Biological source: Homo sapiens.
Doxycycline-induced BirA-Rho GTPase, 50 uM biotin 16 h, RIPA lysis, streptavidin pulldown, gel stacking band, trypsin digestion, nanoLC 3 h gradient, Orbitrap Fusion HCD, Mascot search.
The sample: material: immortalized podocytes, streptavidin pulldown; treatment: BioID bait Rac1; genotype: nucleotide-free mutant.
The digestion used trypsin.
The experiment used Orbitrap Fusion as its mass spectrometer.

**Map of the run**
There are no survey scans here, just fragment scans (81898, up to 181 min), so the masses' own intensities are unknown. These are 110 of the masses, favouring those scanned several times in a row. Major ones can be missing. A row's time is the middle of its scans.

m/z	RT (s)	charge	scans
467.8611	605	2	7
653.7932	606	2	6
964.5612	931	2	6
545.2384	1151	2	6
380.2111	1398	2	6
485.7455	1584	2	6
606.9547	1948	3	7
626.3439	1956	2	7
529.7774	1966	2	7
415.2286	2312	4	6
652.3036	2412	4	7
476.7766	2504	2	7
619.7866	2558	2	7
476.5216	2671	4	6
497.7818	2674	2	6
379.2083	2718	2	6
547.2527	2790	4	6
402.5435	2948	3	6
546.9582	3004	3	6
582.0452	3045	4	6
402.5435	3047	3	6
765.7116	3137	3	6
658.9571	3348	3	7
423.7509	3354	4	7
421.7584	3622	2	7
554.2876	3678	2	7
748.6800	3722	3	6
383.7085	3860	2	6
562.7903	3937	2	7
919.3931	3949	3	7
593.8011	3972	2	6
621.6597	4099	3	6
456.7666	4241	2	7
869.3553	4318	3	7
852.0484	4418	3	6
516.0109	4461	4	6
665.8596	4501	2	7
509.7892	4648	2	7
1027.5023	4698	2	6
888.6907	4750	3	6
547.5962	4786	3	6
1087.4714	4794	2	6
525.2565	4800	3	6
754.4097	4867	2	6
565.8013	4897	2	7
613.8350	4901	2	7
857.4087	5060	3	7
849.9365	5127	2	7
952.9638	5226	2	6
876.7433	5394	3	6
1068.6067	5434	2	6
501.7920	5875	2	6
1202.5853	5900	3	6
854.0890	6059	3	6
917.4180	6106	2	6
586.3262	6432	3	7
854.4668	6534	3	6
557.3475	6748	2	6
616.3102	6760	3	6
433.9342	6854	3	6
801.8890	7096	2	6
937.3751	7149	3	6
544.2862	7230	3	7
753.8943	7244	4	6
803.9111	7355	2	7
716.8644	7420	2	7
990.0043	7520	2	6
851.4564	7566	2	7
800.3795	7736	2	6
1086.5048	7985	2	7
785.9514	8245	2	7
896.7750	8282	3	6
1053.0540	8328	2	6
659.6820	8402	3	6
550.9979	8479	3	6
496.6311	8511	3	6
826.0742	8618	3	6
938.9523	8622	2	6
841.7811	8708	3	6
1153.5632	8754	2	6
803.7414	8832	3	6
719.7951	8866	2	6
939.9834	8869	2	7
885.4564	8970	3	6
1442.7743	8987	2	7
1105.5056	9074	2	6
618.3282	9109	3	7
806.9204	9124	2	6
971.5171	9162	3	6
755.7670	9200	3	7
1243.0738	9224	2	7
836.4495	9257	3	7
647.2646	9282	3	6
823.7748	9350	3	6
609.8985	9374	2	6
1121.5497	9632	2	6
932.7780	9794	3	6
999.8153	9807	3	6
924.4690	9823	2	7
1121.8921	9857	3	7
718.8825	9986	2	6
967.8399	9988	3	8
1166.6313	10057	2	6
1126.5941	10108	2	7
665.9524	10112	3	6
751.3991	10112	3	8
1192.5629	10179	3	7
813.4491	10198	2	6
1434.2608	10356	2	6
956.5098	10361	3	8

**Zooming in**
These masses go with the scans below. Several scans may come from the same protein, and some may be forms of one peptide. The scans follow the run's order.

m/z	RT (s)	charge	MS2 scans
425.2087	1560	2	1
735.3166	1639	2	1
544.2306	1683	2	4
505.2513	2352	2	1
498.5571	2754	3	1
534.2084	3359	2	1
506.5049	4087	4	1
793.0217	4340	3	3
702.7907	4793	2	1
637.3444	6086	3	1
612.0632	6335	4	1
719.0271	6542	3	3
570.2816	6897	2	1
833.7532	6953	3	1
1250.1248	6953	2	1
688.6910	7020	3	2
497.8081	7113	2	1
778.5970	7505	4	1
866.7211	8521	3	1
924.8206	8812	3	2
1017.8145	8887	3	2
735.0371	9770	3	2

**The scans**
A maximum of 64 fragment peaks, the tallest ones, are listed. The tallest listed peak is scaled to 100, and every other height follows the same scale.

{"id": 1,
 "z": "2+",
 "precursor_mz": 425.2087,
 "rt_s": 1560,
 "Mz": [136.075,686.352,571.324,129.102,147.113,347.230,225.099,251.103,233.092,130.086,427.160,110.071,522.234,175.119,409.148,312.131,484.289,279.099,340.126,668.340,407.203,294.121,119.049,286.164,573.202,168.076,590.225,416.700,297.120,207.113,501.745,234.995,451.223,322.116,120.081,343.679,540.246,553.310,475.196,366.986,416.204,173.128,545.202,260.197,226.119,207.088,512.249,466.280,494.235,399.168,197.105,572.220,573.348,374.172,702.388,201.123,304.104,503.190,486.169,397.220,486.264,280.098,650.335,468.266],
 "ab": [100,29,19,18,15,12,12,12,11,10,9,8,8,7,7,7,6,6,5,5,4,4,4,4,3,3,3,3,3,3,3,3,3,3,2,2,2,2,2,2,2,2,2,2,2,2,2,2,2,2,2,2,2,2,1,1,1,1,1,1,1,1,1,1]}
Assigned peaks:
mz,ion
110.071,H immonium
129.102,y(1)-H2O+
130.086,y(1)-NH3+
136.075,Y immonium
147.113,y(1)+
173.128,internal-SL-CO
197.105,internal-SH-CO
201.123,internal-SL
207.088,internal-SH-H2O
225.099,internal-SH
251.103,a(2)+
260.197,y(2)+
279.099,b(2)+
286.164,y(5)++
294.121,internal-SHS-H2O
312.131,internal-SHS
322.116,internal-DSH-H2O
340.126,internal-DSH
343.679,y(6)++
347.230,y(3)+
416.204,precursor-H2O++
416.700,precursor-NH3++
427.160,internal-DSHS
466.280,y(4)-H2O+
475.196,a(4)+
484.289,y(4)+
503.190,b(4)+
553.310,y(5)-H2O+
571.324,y(5)+
572.220,b(5)-H2O+
590.225,b(5)+
668.340,y(6)-H2O+
686.352,y(6)+
Peptide call: YDSHSLK (confidence 0.99)

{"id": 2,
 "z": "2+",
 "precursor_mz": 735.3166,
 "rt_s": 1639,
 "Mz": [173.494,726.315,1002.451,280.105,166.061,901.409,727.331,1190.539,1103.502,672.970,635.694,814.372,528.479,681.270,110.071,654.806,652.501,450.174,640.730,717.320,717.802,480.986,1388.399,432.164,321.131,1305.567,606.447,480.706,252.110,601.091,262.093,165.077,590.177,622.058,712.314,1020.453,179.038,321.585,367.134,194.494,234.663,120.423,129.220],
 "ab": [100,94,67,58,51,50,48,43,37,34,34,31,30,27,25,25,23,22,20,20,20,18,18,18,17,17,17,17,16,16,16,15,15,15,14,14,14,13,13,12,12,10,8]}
Assigned peaks: none made
Peptide call: unassigned

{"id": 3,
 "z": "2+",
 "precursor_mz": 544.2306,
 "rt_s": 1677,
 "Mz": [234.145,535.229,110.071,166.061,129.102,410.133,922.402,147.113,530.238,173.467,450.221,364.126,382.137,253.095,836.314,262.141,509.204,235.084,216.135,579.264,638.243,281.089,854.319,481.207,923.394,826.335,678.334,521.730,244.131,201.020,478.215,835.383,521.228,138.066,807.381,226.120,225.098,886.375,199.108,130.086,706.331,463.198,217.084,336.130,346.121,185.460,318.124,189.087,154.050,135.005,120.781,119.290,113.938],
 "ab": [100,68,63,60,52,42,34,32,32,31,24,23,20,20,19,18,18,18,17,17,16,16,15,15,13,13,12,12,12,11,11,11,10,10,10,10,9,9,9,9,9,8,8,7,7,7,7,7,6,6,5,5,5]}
Assigned peaks:
mz,ion
129.102,y(1)-H2O+
130.086,y(1)-NH3+
147.113,y(1)+
216.135,y(2)-H2O+
234.145,y(2)+
450.221,y(4)+
535.229,precursor-H2O++
638.243,b(6)+
836.314,b(8)-H2O+
854.319,b(8)+
886.375,y(8)+
Peptide call: NSADYSSESK (confidence 0.75)

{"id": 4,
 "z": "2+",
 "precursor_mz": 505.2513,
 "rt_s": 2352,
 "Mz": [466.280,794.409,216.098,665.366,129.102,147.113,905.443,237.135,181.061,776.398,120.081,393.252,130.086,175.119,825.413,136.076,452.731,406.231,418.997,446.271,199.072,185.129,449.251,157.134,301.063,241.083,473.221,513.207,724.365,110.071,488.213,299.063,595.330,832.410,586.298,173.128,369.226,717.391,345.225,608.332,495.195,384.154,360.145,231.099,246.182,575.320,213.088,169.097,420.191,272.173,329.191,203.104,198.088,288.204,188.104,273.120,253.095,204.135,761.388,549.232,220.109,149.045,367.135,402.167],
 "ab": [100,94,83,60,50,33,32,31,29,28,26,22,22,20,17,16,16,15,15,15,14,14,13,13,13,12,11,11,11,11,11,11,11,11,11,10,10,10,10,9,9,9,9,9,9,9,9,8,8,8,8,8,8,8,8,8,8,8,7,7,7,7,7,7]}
Assigned peaks:
mz,ion
120.081,F immonium
129.102,y(1)-H2O+
130.086,y(1)-NH3+
147.113,y(1)+
188.104,a(2)+
198.088,b(2)-H2O+
199.072,b(2)-NH3+
216.098,b(2)+
246.182,y(2)+
273.120,internal-GSQ
384.154,b(4)-H2O+
393.252,y(3)+
402.167,b(4)+
420.191,internal-GSQF
452.731,y(8)-H2O++
608.332,y(5)+
665.366,y(6)+
776.398,y(7)-H2O+
794.409,y(7)+
905.443,y(8)-NH3+
Peptide call: SQEGSQFVK (confidence 0.99)
Probably mixed in: LATEEPPPR (2+, m/z 505.27): y(1)+ 175.119, b(2)+ 185.129, y(2)+ 272.173, y(3)+ 369.226, y(4)+ 466.280, y(6)+ 724.365, y(7)+ 825.413

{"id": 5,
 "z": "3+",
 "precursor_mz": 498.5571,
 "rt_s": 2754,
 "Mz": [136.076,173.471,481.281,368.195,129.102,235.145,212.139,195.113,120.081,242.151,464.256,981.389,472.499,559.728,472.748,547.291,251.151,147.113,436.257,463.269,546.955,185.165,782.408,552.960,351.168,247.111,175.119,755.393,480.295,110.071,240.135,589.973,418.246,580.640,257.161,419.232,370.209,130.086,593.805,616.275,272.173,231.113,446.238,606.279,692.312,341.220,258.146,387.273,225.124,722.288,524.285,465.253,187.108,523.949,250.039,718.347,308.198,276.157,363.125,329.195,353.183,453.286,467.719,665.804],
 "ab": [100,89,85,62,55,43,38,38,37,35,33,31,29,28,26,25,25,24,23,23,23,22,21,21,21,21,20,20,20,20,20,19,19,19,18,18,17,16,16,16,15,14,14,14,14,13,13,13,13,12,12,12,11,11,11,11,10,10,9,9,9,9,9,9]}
Assigned peaks:
mz,ion
110.071,H immonium
129.102,y(1)-H2O+
130.086,y(1)-NH3+
136.076,Y immonium
147.113,y(1)+
235.145,a(2)+
258.146,y(2)-H2O+
276.157,y(2)+
559.728,y(9)++
616.275,y(10)++
665.804,y(11)++
692.312,y(6)+
981.389,y(8)+
Peptide call: YVLHC[+58.0055]QGTEEEK (confidence 0.99)

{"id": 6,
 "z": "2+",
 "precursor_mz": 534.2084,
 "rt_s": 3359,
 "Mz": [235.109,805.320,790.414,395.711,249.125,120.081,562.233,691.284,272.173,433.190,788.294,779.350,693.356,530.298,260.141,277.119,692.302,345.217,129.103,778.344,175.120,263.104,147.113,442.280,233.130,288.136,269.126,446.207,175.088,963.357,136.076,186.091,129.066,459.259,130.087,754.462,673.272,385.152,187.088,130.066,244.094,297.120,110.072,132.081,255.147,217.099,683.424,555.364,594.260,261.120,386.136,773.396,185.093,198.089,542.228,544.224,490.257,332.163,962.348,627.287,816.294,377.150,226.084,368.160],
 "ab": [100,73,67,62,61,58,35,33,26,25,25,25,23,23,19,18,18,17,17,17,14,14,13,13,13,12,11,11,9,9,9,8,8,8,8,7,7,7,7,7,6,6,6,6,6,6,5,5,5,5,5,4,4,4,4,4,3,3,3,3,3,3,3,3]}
Assigned peaks:
mz,ion
120.081,F immonium
175.120,y(1)+
226.084,internal-NE-H2O
235.109,a(2)+
244.094,internal-NE
255.147,y(2)-NH3+
263.104,b(2)+
272.173,y(2)+
377.150,b(3)+
433.190,y(3)+
544.224,y(4)-H2O+
562.233,y(4)+
673.272,y(5)-H2O+
691.284,y(5)+
788.294,y(6)-NH3+
805.320,y(6)+
Peptide call: DFNEEC[+58.0055]PR (confidence 0.99)

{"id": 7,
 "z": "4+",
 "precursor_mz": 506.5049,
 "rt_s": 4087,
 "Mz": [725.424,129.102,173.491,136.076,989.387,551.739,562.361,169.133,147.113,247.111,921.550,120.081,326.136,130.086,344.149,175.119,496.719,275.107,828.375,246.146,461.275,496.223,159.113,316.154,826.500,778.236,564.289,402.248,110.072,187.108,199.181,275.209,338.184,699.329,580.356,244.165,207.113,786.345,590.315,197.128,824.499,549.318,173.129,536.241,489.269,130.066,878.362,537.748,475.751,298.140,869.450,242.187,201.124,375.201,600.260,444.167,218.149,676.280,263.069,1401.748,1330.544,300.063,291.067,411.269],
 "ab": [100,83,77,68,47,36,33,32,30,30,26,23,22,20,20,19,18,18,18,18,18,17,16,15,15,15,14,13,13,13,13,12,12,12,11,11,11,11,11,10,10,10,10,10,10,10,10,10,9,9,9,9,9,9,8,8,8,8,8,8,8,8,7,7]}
Assigned peaks:
mz,ion
129.102,y(1)-H2O+
130.086,y(1)-NH3+
136.076,Y immonium
147.113,y(1)+
159.113,y(4)+++
247.111,a(2)+
275.107,b(2)+
275.209,y(2)+
461.275,y(8)++
551.739,b(9)++
562.361,y(5)+
600.260,b(10)++
725.424,y(6)+
824.499,y(7)+
921.550,y(8)+
Peptide call: IC[+58.0055]EVRPC[+58.0055]GQPVYSSLKK (confidence 0.99)

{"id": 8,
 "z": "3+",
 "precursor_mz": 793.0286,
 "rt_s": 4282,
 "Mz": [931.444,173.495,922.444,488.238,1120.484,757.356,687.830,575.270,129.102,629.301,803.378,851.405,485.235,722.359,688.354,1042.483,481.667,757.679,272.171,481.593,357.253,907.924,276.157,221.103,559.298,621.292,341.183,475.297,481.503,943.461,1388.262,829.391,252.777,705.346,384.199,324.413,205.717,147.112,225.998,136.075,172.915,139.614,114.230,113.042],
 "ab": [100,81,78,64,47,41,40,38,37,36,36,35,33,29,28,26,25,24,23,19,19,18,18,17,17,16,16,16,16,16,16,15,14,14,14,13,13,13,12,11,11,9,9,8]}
Assigned peaks:
mz,ion
129.102,y(1)-H2O+
147.112,y(1)+
276.157,y(2)+
488.238,y(4)+
575.270,y(5)+
629.301,y(12)++
688.354,y(6)+
803.378,y(7)+
931.444,y(9)+
1042.483,y(10)-NH3+
1120.484,b(10)+
Peptide call: LKETC[+58.0055]VSGEDPTQGADLSPDEK (confidence 0.90)

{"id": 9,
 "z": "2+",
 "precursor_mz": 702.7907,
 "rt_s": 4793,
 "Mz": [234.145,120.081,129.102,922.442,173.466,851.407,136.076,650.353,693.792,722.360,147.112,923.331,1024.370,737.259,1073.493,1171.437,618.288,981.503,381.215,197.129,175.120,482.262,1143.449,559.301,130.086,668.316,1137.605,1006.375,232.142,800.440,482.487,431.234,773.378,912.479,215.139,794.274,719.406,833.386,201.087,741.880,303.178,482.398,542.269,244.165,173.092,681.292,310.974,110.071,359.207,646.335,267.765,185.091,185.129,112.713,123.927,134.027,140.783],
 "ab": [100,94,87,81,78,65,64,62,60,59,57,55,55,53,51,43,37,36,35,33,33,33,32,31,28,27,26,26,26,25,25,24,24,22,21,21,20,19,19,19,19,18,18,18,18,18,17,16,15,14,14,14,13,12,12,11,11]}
Assigned peaks:
mz,ion
120.081,F immonium
129.102,y(1)-H2O+
130.086,y(1)-NH3+
147.112,y(1)+
234.145,y(2)+
381.215,y(3)+
482.262,y(4)+
668.316,y(6)+
693.792,precursor-H2O++
737.259,b(5)+
794.274,b(6)+
923.331,b(7)+
1006.375,b(8)-H2O+
1024.370,b(8)+
1143.449,a(9)+
1171.437,b(9)+
Peptide call: [+27.9949]-FRC[+58.0055]EDGETFSK (confidence 0.65)

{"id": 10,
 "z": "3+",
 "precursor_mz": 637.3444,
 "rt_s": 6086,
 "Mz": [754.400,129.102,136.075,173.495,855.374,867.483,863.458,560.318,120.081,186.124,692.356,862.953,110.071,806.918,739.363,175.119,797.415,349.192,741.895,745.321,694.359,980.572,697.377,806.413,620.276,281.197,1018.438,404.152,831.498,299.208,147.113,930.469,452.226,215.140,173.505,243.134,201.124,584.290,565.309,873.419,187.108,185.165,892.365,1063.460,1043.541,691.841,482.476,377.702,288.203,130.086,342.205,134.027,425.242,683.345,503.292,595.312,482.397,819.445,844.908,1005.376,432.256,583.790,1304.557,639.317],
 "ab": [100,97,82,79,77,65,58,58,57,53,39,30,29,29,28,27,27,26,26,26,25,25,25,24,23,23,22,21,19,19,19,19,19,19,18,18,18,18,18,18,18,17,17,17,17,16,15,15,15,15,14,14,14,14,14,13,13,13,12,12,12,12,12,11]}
Assigned peaks:
mz,ion
110.071,H immonium
175.119,y(1)+
186.124,b(2)+
281.197,b(3)-H2O+
299.208,b(3)+
342.205,internal-LEV
349.192,y(7)++
377.702,y(8)++
404.152,internal-C[+58.0055]EL
425.242,y(9)-H2O++
432.256,y(4)+
503.292,y(5)+
560.318,y(6)+
683.345,y(13)-H2O++
692.356,y(13)++
697.377,y(7)+
741.895,y(14)++
754.400,y(8)+
797.415,y(15)-H2O++
806.413,y(15)++
806.918,y(15)++ 13C
862.953,y(16)++
863.458,y(16)++ 13C
867.483,y(9)+
930.469,b(8)+
980.572,y(10)+
1043.541,b(9)+
Peptide call: GKLEVC[+58.0055]ELLLGHGAAVSR (confidence 0.99)

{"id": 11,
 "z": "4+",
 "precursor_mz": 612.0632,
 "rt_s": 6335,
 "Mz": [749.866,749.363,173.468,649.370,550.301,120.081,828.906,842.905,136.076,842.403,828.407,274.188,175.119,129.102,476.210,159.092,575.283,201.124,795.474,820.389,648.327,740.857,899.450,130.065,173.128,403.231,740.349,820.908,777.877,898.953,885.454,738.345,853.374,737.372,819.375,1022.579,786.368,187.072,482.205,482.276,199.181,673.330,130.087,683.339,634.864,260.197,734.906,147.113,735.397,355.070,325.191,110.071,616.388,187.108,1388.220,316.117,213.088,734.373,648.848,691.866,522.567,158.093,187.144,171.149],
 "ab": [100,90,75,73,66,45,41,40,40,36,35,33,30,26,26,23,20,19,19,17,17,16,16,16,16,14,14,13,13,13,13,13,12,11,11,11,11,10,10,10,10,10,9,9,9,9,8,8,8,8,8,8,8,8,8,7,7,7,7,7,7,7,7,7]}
Assigned peaks:
mz,ion
110.071,H immonium
120.081,F immonium
136.076,Y immonium
158.093,y(1)-NH3+
159.092,W immonium
175.119,y(1)+
187.072,internal-GE
199.181,a(2)+
274.188,y(2)+
325.191,y(5)++
403.231,y(3)+
550.301,y(4)+
648.327,b(12)++
649.370,y(5)+
683.339,b(13)-NH3++
737.372,y(12)++
740.857,b(14)-NH3++
749.363,b(14)++
749.866,b(14)++ 13C
820.908,y(14)-H2O++
842.403,b(15)++
842.905,b(15)++ 13C
898.953,b(16)++
899.450,b(16)++ 13C
Peptide call: ILYRPSGANHGESDWLVFEVR (confidence 0.99)

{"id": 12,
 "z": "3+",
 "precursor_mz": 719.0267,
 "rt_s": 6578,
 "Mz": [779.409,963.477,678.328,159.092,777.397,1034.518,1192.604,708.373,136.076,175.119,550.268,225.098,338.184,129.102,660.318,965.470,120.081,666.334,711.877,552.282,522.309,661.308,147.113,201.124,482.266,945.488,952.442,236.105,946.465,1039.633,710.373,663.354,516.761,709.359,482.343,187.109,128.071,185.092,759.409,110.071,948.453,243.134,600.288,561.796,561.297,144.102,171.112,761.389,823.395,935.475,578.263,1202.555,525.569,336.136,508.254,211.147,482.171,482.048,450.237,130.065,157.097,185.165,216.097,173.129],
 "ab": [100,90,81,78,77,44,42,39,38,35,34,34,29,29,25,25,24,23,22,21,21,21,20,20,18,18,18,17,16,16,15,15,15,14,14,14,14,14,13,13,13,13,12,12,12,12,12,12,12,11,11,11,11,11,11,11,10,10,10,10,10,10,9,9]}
Assigned peaks:
mz,ion
110.071,H immonium
157.097,internal-PS-CO
159.092,W immonium
175.119,y(1)+
185.092,internal-PS
225.098,b(2)+
336.136,y(2)+
338.184,b(3)+
516.761,b(11)-H2O++
522.309,b(5)+
550.268,y(4)+
552.282,b(12)-H2O++
660.318,y(5)-H2O+
661.308,y(5)-NH3+
678.328,y(5)+
708.373,b(7)+
777.397,y(6)+
779.409,b(8)+
945.488,b(10)-H2O+
1034.518,y(8)+
1192.604,b(13)+
Peptide call: SHLLAADAPSSAAWVQTLC[+58.0055]R (confidence 0.99)

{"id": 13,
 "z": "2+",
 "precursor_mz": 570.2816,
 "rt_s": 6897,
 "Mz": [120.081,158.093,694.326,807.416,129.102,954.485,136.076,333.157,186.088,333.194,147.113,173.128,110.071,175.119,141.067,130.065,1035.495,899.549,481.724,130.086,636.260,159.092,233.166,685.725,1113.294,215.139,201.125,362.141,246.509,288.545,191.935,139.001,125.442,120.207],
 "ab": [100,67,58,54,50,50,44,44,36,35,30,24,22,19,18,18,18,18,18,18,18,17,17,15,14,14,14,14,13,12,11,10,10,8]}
Assigned peaks:
mz,ion
120.081,F immonium
129.102,y(1)-H2O+
130.086,y(1)-NH3+
147.113,y(1)+
158.093,a(2)+
159.092,W immonium
173.128,internal-IS-CO
186.088,b(2)+
201.125,internal-IS
333.157,b(3)+
333.194,y(2)+
362.141,internal-ISC[+58.0055]
694.326,y(5)+
807.416,y(6)+
954.485,y(7)+
Peptide call: NAFISC[+58.0055]IWK (confidence 0.99)

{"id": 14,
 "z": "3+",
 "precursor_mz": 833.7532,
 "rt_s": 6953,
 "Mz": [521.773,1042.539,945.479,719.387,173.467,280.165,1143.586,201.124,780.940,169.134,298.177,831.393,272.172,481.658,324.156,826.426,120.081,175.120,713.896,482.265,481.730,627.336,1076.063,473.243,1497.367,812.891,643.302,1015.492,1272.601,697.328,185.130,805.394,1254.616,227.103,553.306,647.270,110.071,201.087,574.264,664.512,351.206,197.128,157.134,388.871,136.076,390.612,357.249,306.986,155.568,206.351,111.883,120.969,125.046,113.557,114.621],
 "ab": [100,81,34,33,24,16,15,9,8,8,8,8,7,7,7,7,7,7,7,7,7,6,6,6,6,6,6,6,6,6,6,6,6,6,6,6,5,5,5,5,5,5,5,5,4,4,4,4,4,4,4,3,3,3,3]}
Assigned peaks:
mz,ion
120.081,F immonium
157.134,a(2)+
169.134,internal-PV-CO
175.120,y(1)+
185.130,b(2)+
197.128,internal-PV
201.087,internal-AE
201.124,internal-VT
227.103,internal-PE
280.165,internal-PVT-H2O
298.177,internal-PVT
324.156,internal-PPE
473.243,y(9)++
521.773,y(10)++
574.264,b(5)+
627.336,internal-PVTVET
719.387,y(7)+
826.426,y(16)-NH3++
831.393,b(8)+
945.479,y(9)+
1042.539,y(10)+
1143.586,y(11)+
1254.616,y(12)-H2O+
Peptide call: LAEC[+58.0055]VSVAPVTVETPPEPGATAFR (confidence 0.90)

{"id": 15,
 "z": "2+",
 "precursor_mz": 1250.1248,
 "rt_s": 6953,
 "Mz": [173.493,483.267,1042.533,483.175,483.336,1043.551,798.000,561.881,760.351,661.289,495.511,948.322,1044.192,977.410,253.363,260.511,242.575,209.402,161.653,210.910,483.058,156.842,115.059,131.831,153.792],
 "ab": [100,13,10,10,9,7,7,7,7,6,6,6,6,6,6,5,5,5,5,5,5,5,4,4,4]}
Assigned peaks:
mz,ion
661.289,b(6)+
760.351,b(7)+
1042.533,y(10)+
Peptide call: LAEC[+58.0055]VSVAPVTVETPPEPGATAFR (confidence 0.60)

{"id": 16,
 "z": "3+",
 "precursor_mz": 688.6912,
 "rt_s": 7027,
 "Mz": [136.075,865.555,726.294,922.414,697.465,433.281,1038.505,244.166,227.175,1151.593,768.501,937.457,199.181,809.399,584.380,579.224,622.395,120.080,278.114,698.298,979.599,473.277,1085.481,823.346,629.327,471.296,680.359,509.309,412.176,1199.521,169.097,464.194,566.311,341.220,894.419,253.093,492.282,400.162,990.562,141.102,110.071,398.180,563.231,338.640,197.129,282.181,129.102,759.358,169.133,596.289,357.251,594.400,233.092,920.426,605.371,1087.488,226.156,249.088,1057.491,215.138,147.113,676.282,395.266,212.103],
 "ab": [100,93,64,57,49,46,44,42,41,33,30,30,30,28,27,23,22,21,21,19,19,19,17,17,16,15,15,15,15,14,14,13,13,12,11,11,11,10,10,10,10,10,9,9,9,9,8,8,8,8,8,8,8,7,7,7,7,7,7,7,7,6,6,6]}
Assigned peaks:
mz,ion
110.071,H immonium
120.080,F immonium
129.102,y(1)-H2O+
136.075,Y immonium
141.102,internal-PA-CO
147.113,y(1)+
169.097,internal-PA
169.133,internal-PV-CO
197.129,internal-PV
199.181,internal-LL-CO
212.103,internal-NP
226.156,y(2)-H2O+
227.175,internal-LL
244.166,y(2)+
253.093,internal-HD
278.114,internal-YN
282.181,internal-PAL
341.220,internal-LLN
357.251,y(3)+
395.266,internal-PALL
400.162,internal-HDF
412.176,b(6)++
433.281,y(8)++
464.194,b(3)+
471.296,y(4)+
509.309,internal-PALLN
563.231,internal-YHDF
579.224,b(4)+
584.380,y(5)+
622.395,internal-PALLNL
697.465,y(6)+
698.298,a(5)+
726.294,b(5)+
768.501,y(7)+
823.346,b(6)+
865.555,y(8)+
894.419,a(7)+
922.414,b(7)+
979.599,y(9)+
1085.481,b(8)+
1199.521,b(9)+
Peptide call: YYHDFPVYNPALLNLPK (confidence 0.99)

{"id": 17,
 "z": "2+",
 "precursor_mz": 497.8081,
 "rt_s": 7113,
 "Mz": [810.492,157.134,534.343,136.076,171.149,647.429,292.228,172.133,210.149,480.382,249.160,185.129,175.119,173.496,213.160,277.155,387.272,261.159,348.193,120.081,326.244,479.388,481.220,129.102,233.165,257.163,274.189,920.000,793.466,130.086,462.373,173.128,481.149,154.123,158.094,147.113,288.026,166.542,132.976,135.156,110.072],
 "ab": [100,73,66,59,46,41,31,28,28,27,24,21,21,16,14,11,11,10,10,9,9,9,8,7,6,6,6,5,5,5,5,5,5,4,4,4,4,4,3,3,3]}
Assigned peaks:
mz,ion
120.081,F immonium
136.076,Y immonium
157.134,a(2)+
158.094,y(1)-NH3+
175.119,y(1)+
185.129,b(2)+
213.160,internal-LV
233.165,internal-LF-CO
249.160,internal-IY-CO
257.163,y(2)-NH3+
261.159,internal-LF
274.189,y(2)+
277.155,internal-IY
348.193,b(3)+
387.272,y(3)+
534.343,y(4)+
647.429,y(5)+
793.466,y(6)-NH3+
810.492,y(6)+
Peptide call: AIYLFLVR (confidence 0.99)

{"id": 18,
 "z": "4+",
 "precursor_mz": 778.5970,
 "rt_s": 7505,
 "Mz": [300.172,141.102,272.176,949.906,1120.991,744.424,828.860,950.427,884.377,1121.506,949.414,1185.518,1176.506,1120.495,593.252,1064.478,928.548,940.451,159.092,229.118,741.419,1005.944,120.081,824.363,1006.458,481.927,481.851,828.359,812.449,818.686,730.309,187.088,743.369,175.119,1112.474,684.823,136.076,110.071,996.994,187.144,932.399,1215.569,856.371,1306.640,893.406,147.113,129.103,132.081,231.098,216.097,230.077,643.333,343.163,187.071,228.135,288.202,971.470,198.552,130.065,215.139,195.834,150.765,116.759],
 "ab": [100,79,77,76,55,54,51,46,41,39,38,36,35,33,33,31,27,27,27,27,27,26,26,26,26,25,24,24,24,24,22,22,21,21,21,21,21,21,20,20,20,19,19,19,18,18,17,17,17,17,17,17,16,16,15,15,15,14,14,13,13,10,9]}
Assigned peaks:
mz,ion
110.071,H immonium
120.081,F immonium
159.092,W immonium
175.119,y(1)+
272.176,a(2)+
300.172,b(2)+
343.163,y(8)+++
593.252,y(4)+
684.823,y(11)++
730.309,y(5)+
743.369,b(6)+
828.359,y(14)++
932.399,b(16)-NH3++
940.451,y(7)+
949.414,y(16)++
1005.944,y(17)++
1120.495,y(19)++
1120.991,y(19)++ 13C
1176.506,y(20)-NH3++
Peptide call: LWLDNTENDLNQGDDHGFSPLHWAC[+58.0055]R (confidence 0.90)

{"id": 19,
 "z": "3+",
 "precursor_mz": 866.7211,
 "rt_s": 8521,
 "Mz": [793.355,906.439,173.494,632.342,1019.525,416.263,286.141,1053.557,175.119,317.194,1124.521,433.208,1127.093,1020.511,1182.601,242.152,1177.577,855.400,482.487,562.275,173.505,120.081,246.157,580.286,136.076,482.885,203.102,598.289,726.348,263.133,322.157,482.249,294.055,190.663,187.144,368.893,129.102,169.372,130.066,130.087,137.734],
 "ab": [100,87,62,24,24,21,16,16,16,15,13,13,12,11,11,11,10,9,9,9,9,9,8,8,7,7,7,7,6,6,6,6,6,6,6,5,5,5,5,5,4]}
Assigned peaks:
mz,ion
120.081,F immonium
175.119,y(1)+
203.102,b(2)+
242.152,internal-VAA
246.157,y(2)+
286.141,b(3)-H2O+
317.194,y(3)+
416.263,y(4)+
433.208,b(4)-H2O+
598.289,b(5)+
632.342,y(6)+
726.348,b(6)+
793.355,y(7)+
855.400,b(7)-H2O+
906.439,y(8)+
1019.525,y(9)+
Peptide call: TTTFFQFC[+58.0055]NADSGTLLC[+58.0055]TDVAAR (confidence 0.99)

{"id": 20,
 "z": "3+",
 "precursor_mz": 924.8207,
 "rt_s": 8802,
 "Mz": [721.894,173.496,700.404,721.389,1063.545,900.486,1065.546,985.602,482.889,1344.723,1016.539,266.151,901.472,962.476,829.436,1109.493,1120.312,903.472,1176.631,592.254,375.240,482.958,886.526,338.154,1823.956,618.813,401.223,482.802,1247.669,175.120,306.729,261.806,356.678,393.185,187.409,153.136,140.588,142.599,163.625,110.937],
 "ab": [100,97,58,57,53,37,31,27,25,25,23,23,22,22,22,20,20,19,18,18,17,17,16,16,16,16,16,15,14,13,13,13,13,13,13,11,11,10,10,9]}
Assigned peaks:
mz,ion
175.120,y(1)+
266.151,internal-PPA
375.240,y(3)+
700.404,y(6)+
721.389,y(13)++
721.894,y(13)++ 13C
829.436,y(7)+
900.486,y(8)+
903.472,b(9)+
1016.539,b(10)+
1063.545,y(9)+
1176.631,y(10)+
1247.669,y(11)+
1344.723,y(12)+
Peptide call: LPSPPGPQELLDSPPALYAEPLDSLR (confidence 0.90)

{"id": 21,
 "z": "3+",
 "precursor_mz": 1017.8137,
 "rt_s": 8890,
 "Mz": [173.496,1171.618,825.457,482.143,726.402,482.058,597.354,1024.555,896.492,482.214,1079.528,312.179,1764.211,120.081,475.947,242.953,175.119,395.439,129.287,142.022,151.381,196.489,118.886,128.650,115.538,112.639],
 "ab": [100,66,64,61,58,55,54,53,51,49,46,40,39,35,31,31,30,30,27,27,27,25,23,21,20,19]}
Assigned peaks:
mz,ion
120.081,F immonium
175.119,y(1)+
312.179,y(2)+
597.354,y(5)+
726.402,y(6)+
825.457,y(7)+
896.492,y(8)+
1024.555,y(9)+
1171.618,y(10)+
Peptide call: C[+58.0055]PSGPGTFTFQTAQGNDIFQAVETAIHR (confidence 0.90)

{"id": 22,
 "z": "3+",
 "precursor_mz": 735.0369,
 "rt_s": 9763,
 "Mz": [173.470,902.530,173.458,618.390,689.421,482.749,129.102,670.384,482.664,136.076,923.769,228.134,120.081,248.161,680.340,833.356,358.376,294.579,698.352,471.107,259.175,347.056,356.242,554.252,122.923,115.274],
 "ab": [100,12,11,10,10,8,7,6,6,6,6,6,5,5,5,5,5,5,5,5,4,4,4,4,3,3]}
Assigned peaks:
mz,ion
129.102,y(1)-H2O+
136.076,Y immonium
248.161,y(2)+
618.390,y(6)+
689.421,y(7)+
902.530,y(9)+
Peptide call: SDVGYYIC[+58.0055]QTLNVAGSIITK (confidence 0.60)

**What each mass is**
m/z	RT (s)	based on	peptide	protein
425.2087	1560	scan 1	YDSHSLK	DDX18
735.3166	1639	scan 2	no label	-
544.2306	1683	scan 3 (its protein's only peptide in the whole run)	NSADYSSESK (uncertain)	TLE4, if the peptide is right (rests on one peptide)
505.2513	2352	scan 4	SQEGSQFVK	ETF1
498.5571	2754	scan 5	YVLHC[+58.0055]QGTEEEK	ETF1
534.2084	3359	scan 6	DFNEEC[+58.0055]PR	ILK
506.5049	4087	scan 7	IC[+58.0055]EVRPC[+58.0055]GQPVYSSLKK	CCN1
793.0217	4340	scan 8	LKETC[+58.0055]VSGEDPTQGADLSPDEK	AKAP12
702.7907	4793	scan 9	[+27.9949]-FRC[+58.0055]EDGETFSK (uncertain)	CCN1, if the peptide is right
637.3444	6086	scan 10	GKLEVC[+58.0055]ELLLGHGAAVSR	TANC1
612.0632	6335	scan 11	ILYRPSGANHGESDWLVFEVR	ROBO1
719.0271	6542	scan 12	SHLLAADAPSSAAWVQTLC[+58.0055]R	DOK1
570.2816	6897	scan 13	NAFISC[+58.0055]IWK	EXOC1
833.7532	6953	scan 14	LAEC[+58.0055]VSVAPVTVETPPEPGATAFR	DOK1
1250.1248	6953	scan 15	LAEC[+58.0055]VSVAPVTVETPPEPGATAFR (uncertain)	DOK1, if the peptide is right
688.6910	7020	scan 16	YYHDFPVYNPALLNLPK	VANGL2
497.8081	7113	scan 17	AIYLFLVR	ROBO1
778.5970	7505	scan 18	LWLDNTENDLNQGDDHGFSPLHWAC[+58.0055]R	ILK
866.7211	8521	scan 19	TTTFFQFC[+58.0055]NADSGTLLC[+58.0055]TDVAAR	DDX18
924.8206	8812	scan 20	LPSPPGPQELLDSPPALYAEPLDSLR	DOK1
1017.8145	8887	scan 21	C[+58.0055]PSGPGTFTFQTAQGNDIFQAVETAIHR	DOK1
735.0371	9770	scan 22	SDVGYYIC[+58.0055]QTLNVAGSIITK (uncertain)	ROBO1, if the peptide is right

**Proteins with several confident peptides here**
- Scans 1 and 19: 2 peptides of ATP-dependent RNA helicase DDX18 (DDX18, Q9NVP1). These scans cover residues 465-487 and 590-596 of its 670 residues.
- Scans 4 and 5: 2 peptides of Eukaryotic peptide chain release factor subunit 1 (ETF1, P62495). These scans cover residues 331-342 and 396-404 of its 437 residues.
- Scans 6 and 18: 2 peptides of Scaffold protein ILK (ILK, Q13418). These scans cover residues 18-43 and 234-241 of its 452 residues.
- Scans 11 and 17: 2 peptides of Roundabout homolog 1 (ROBO1, Q9Y6N7). These scans cover residues 628-635 and 709-729 of its 1651 residues. Scan 22 may belong here too.
- Scans 12, 14, 20 and 21: 4 peptides of Docking protein 1 (DOK1, Q99704). These scans cover residues 67-90, 97-116, 224-251 and 279-304 of its 481 residues. Scan 15 may belong here too.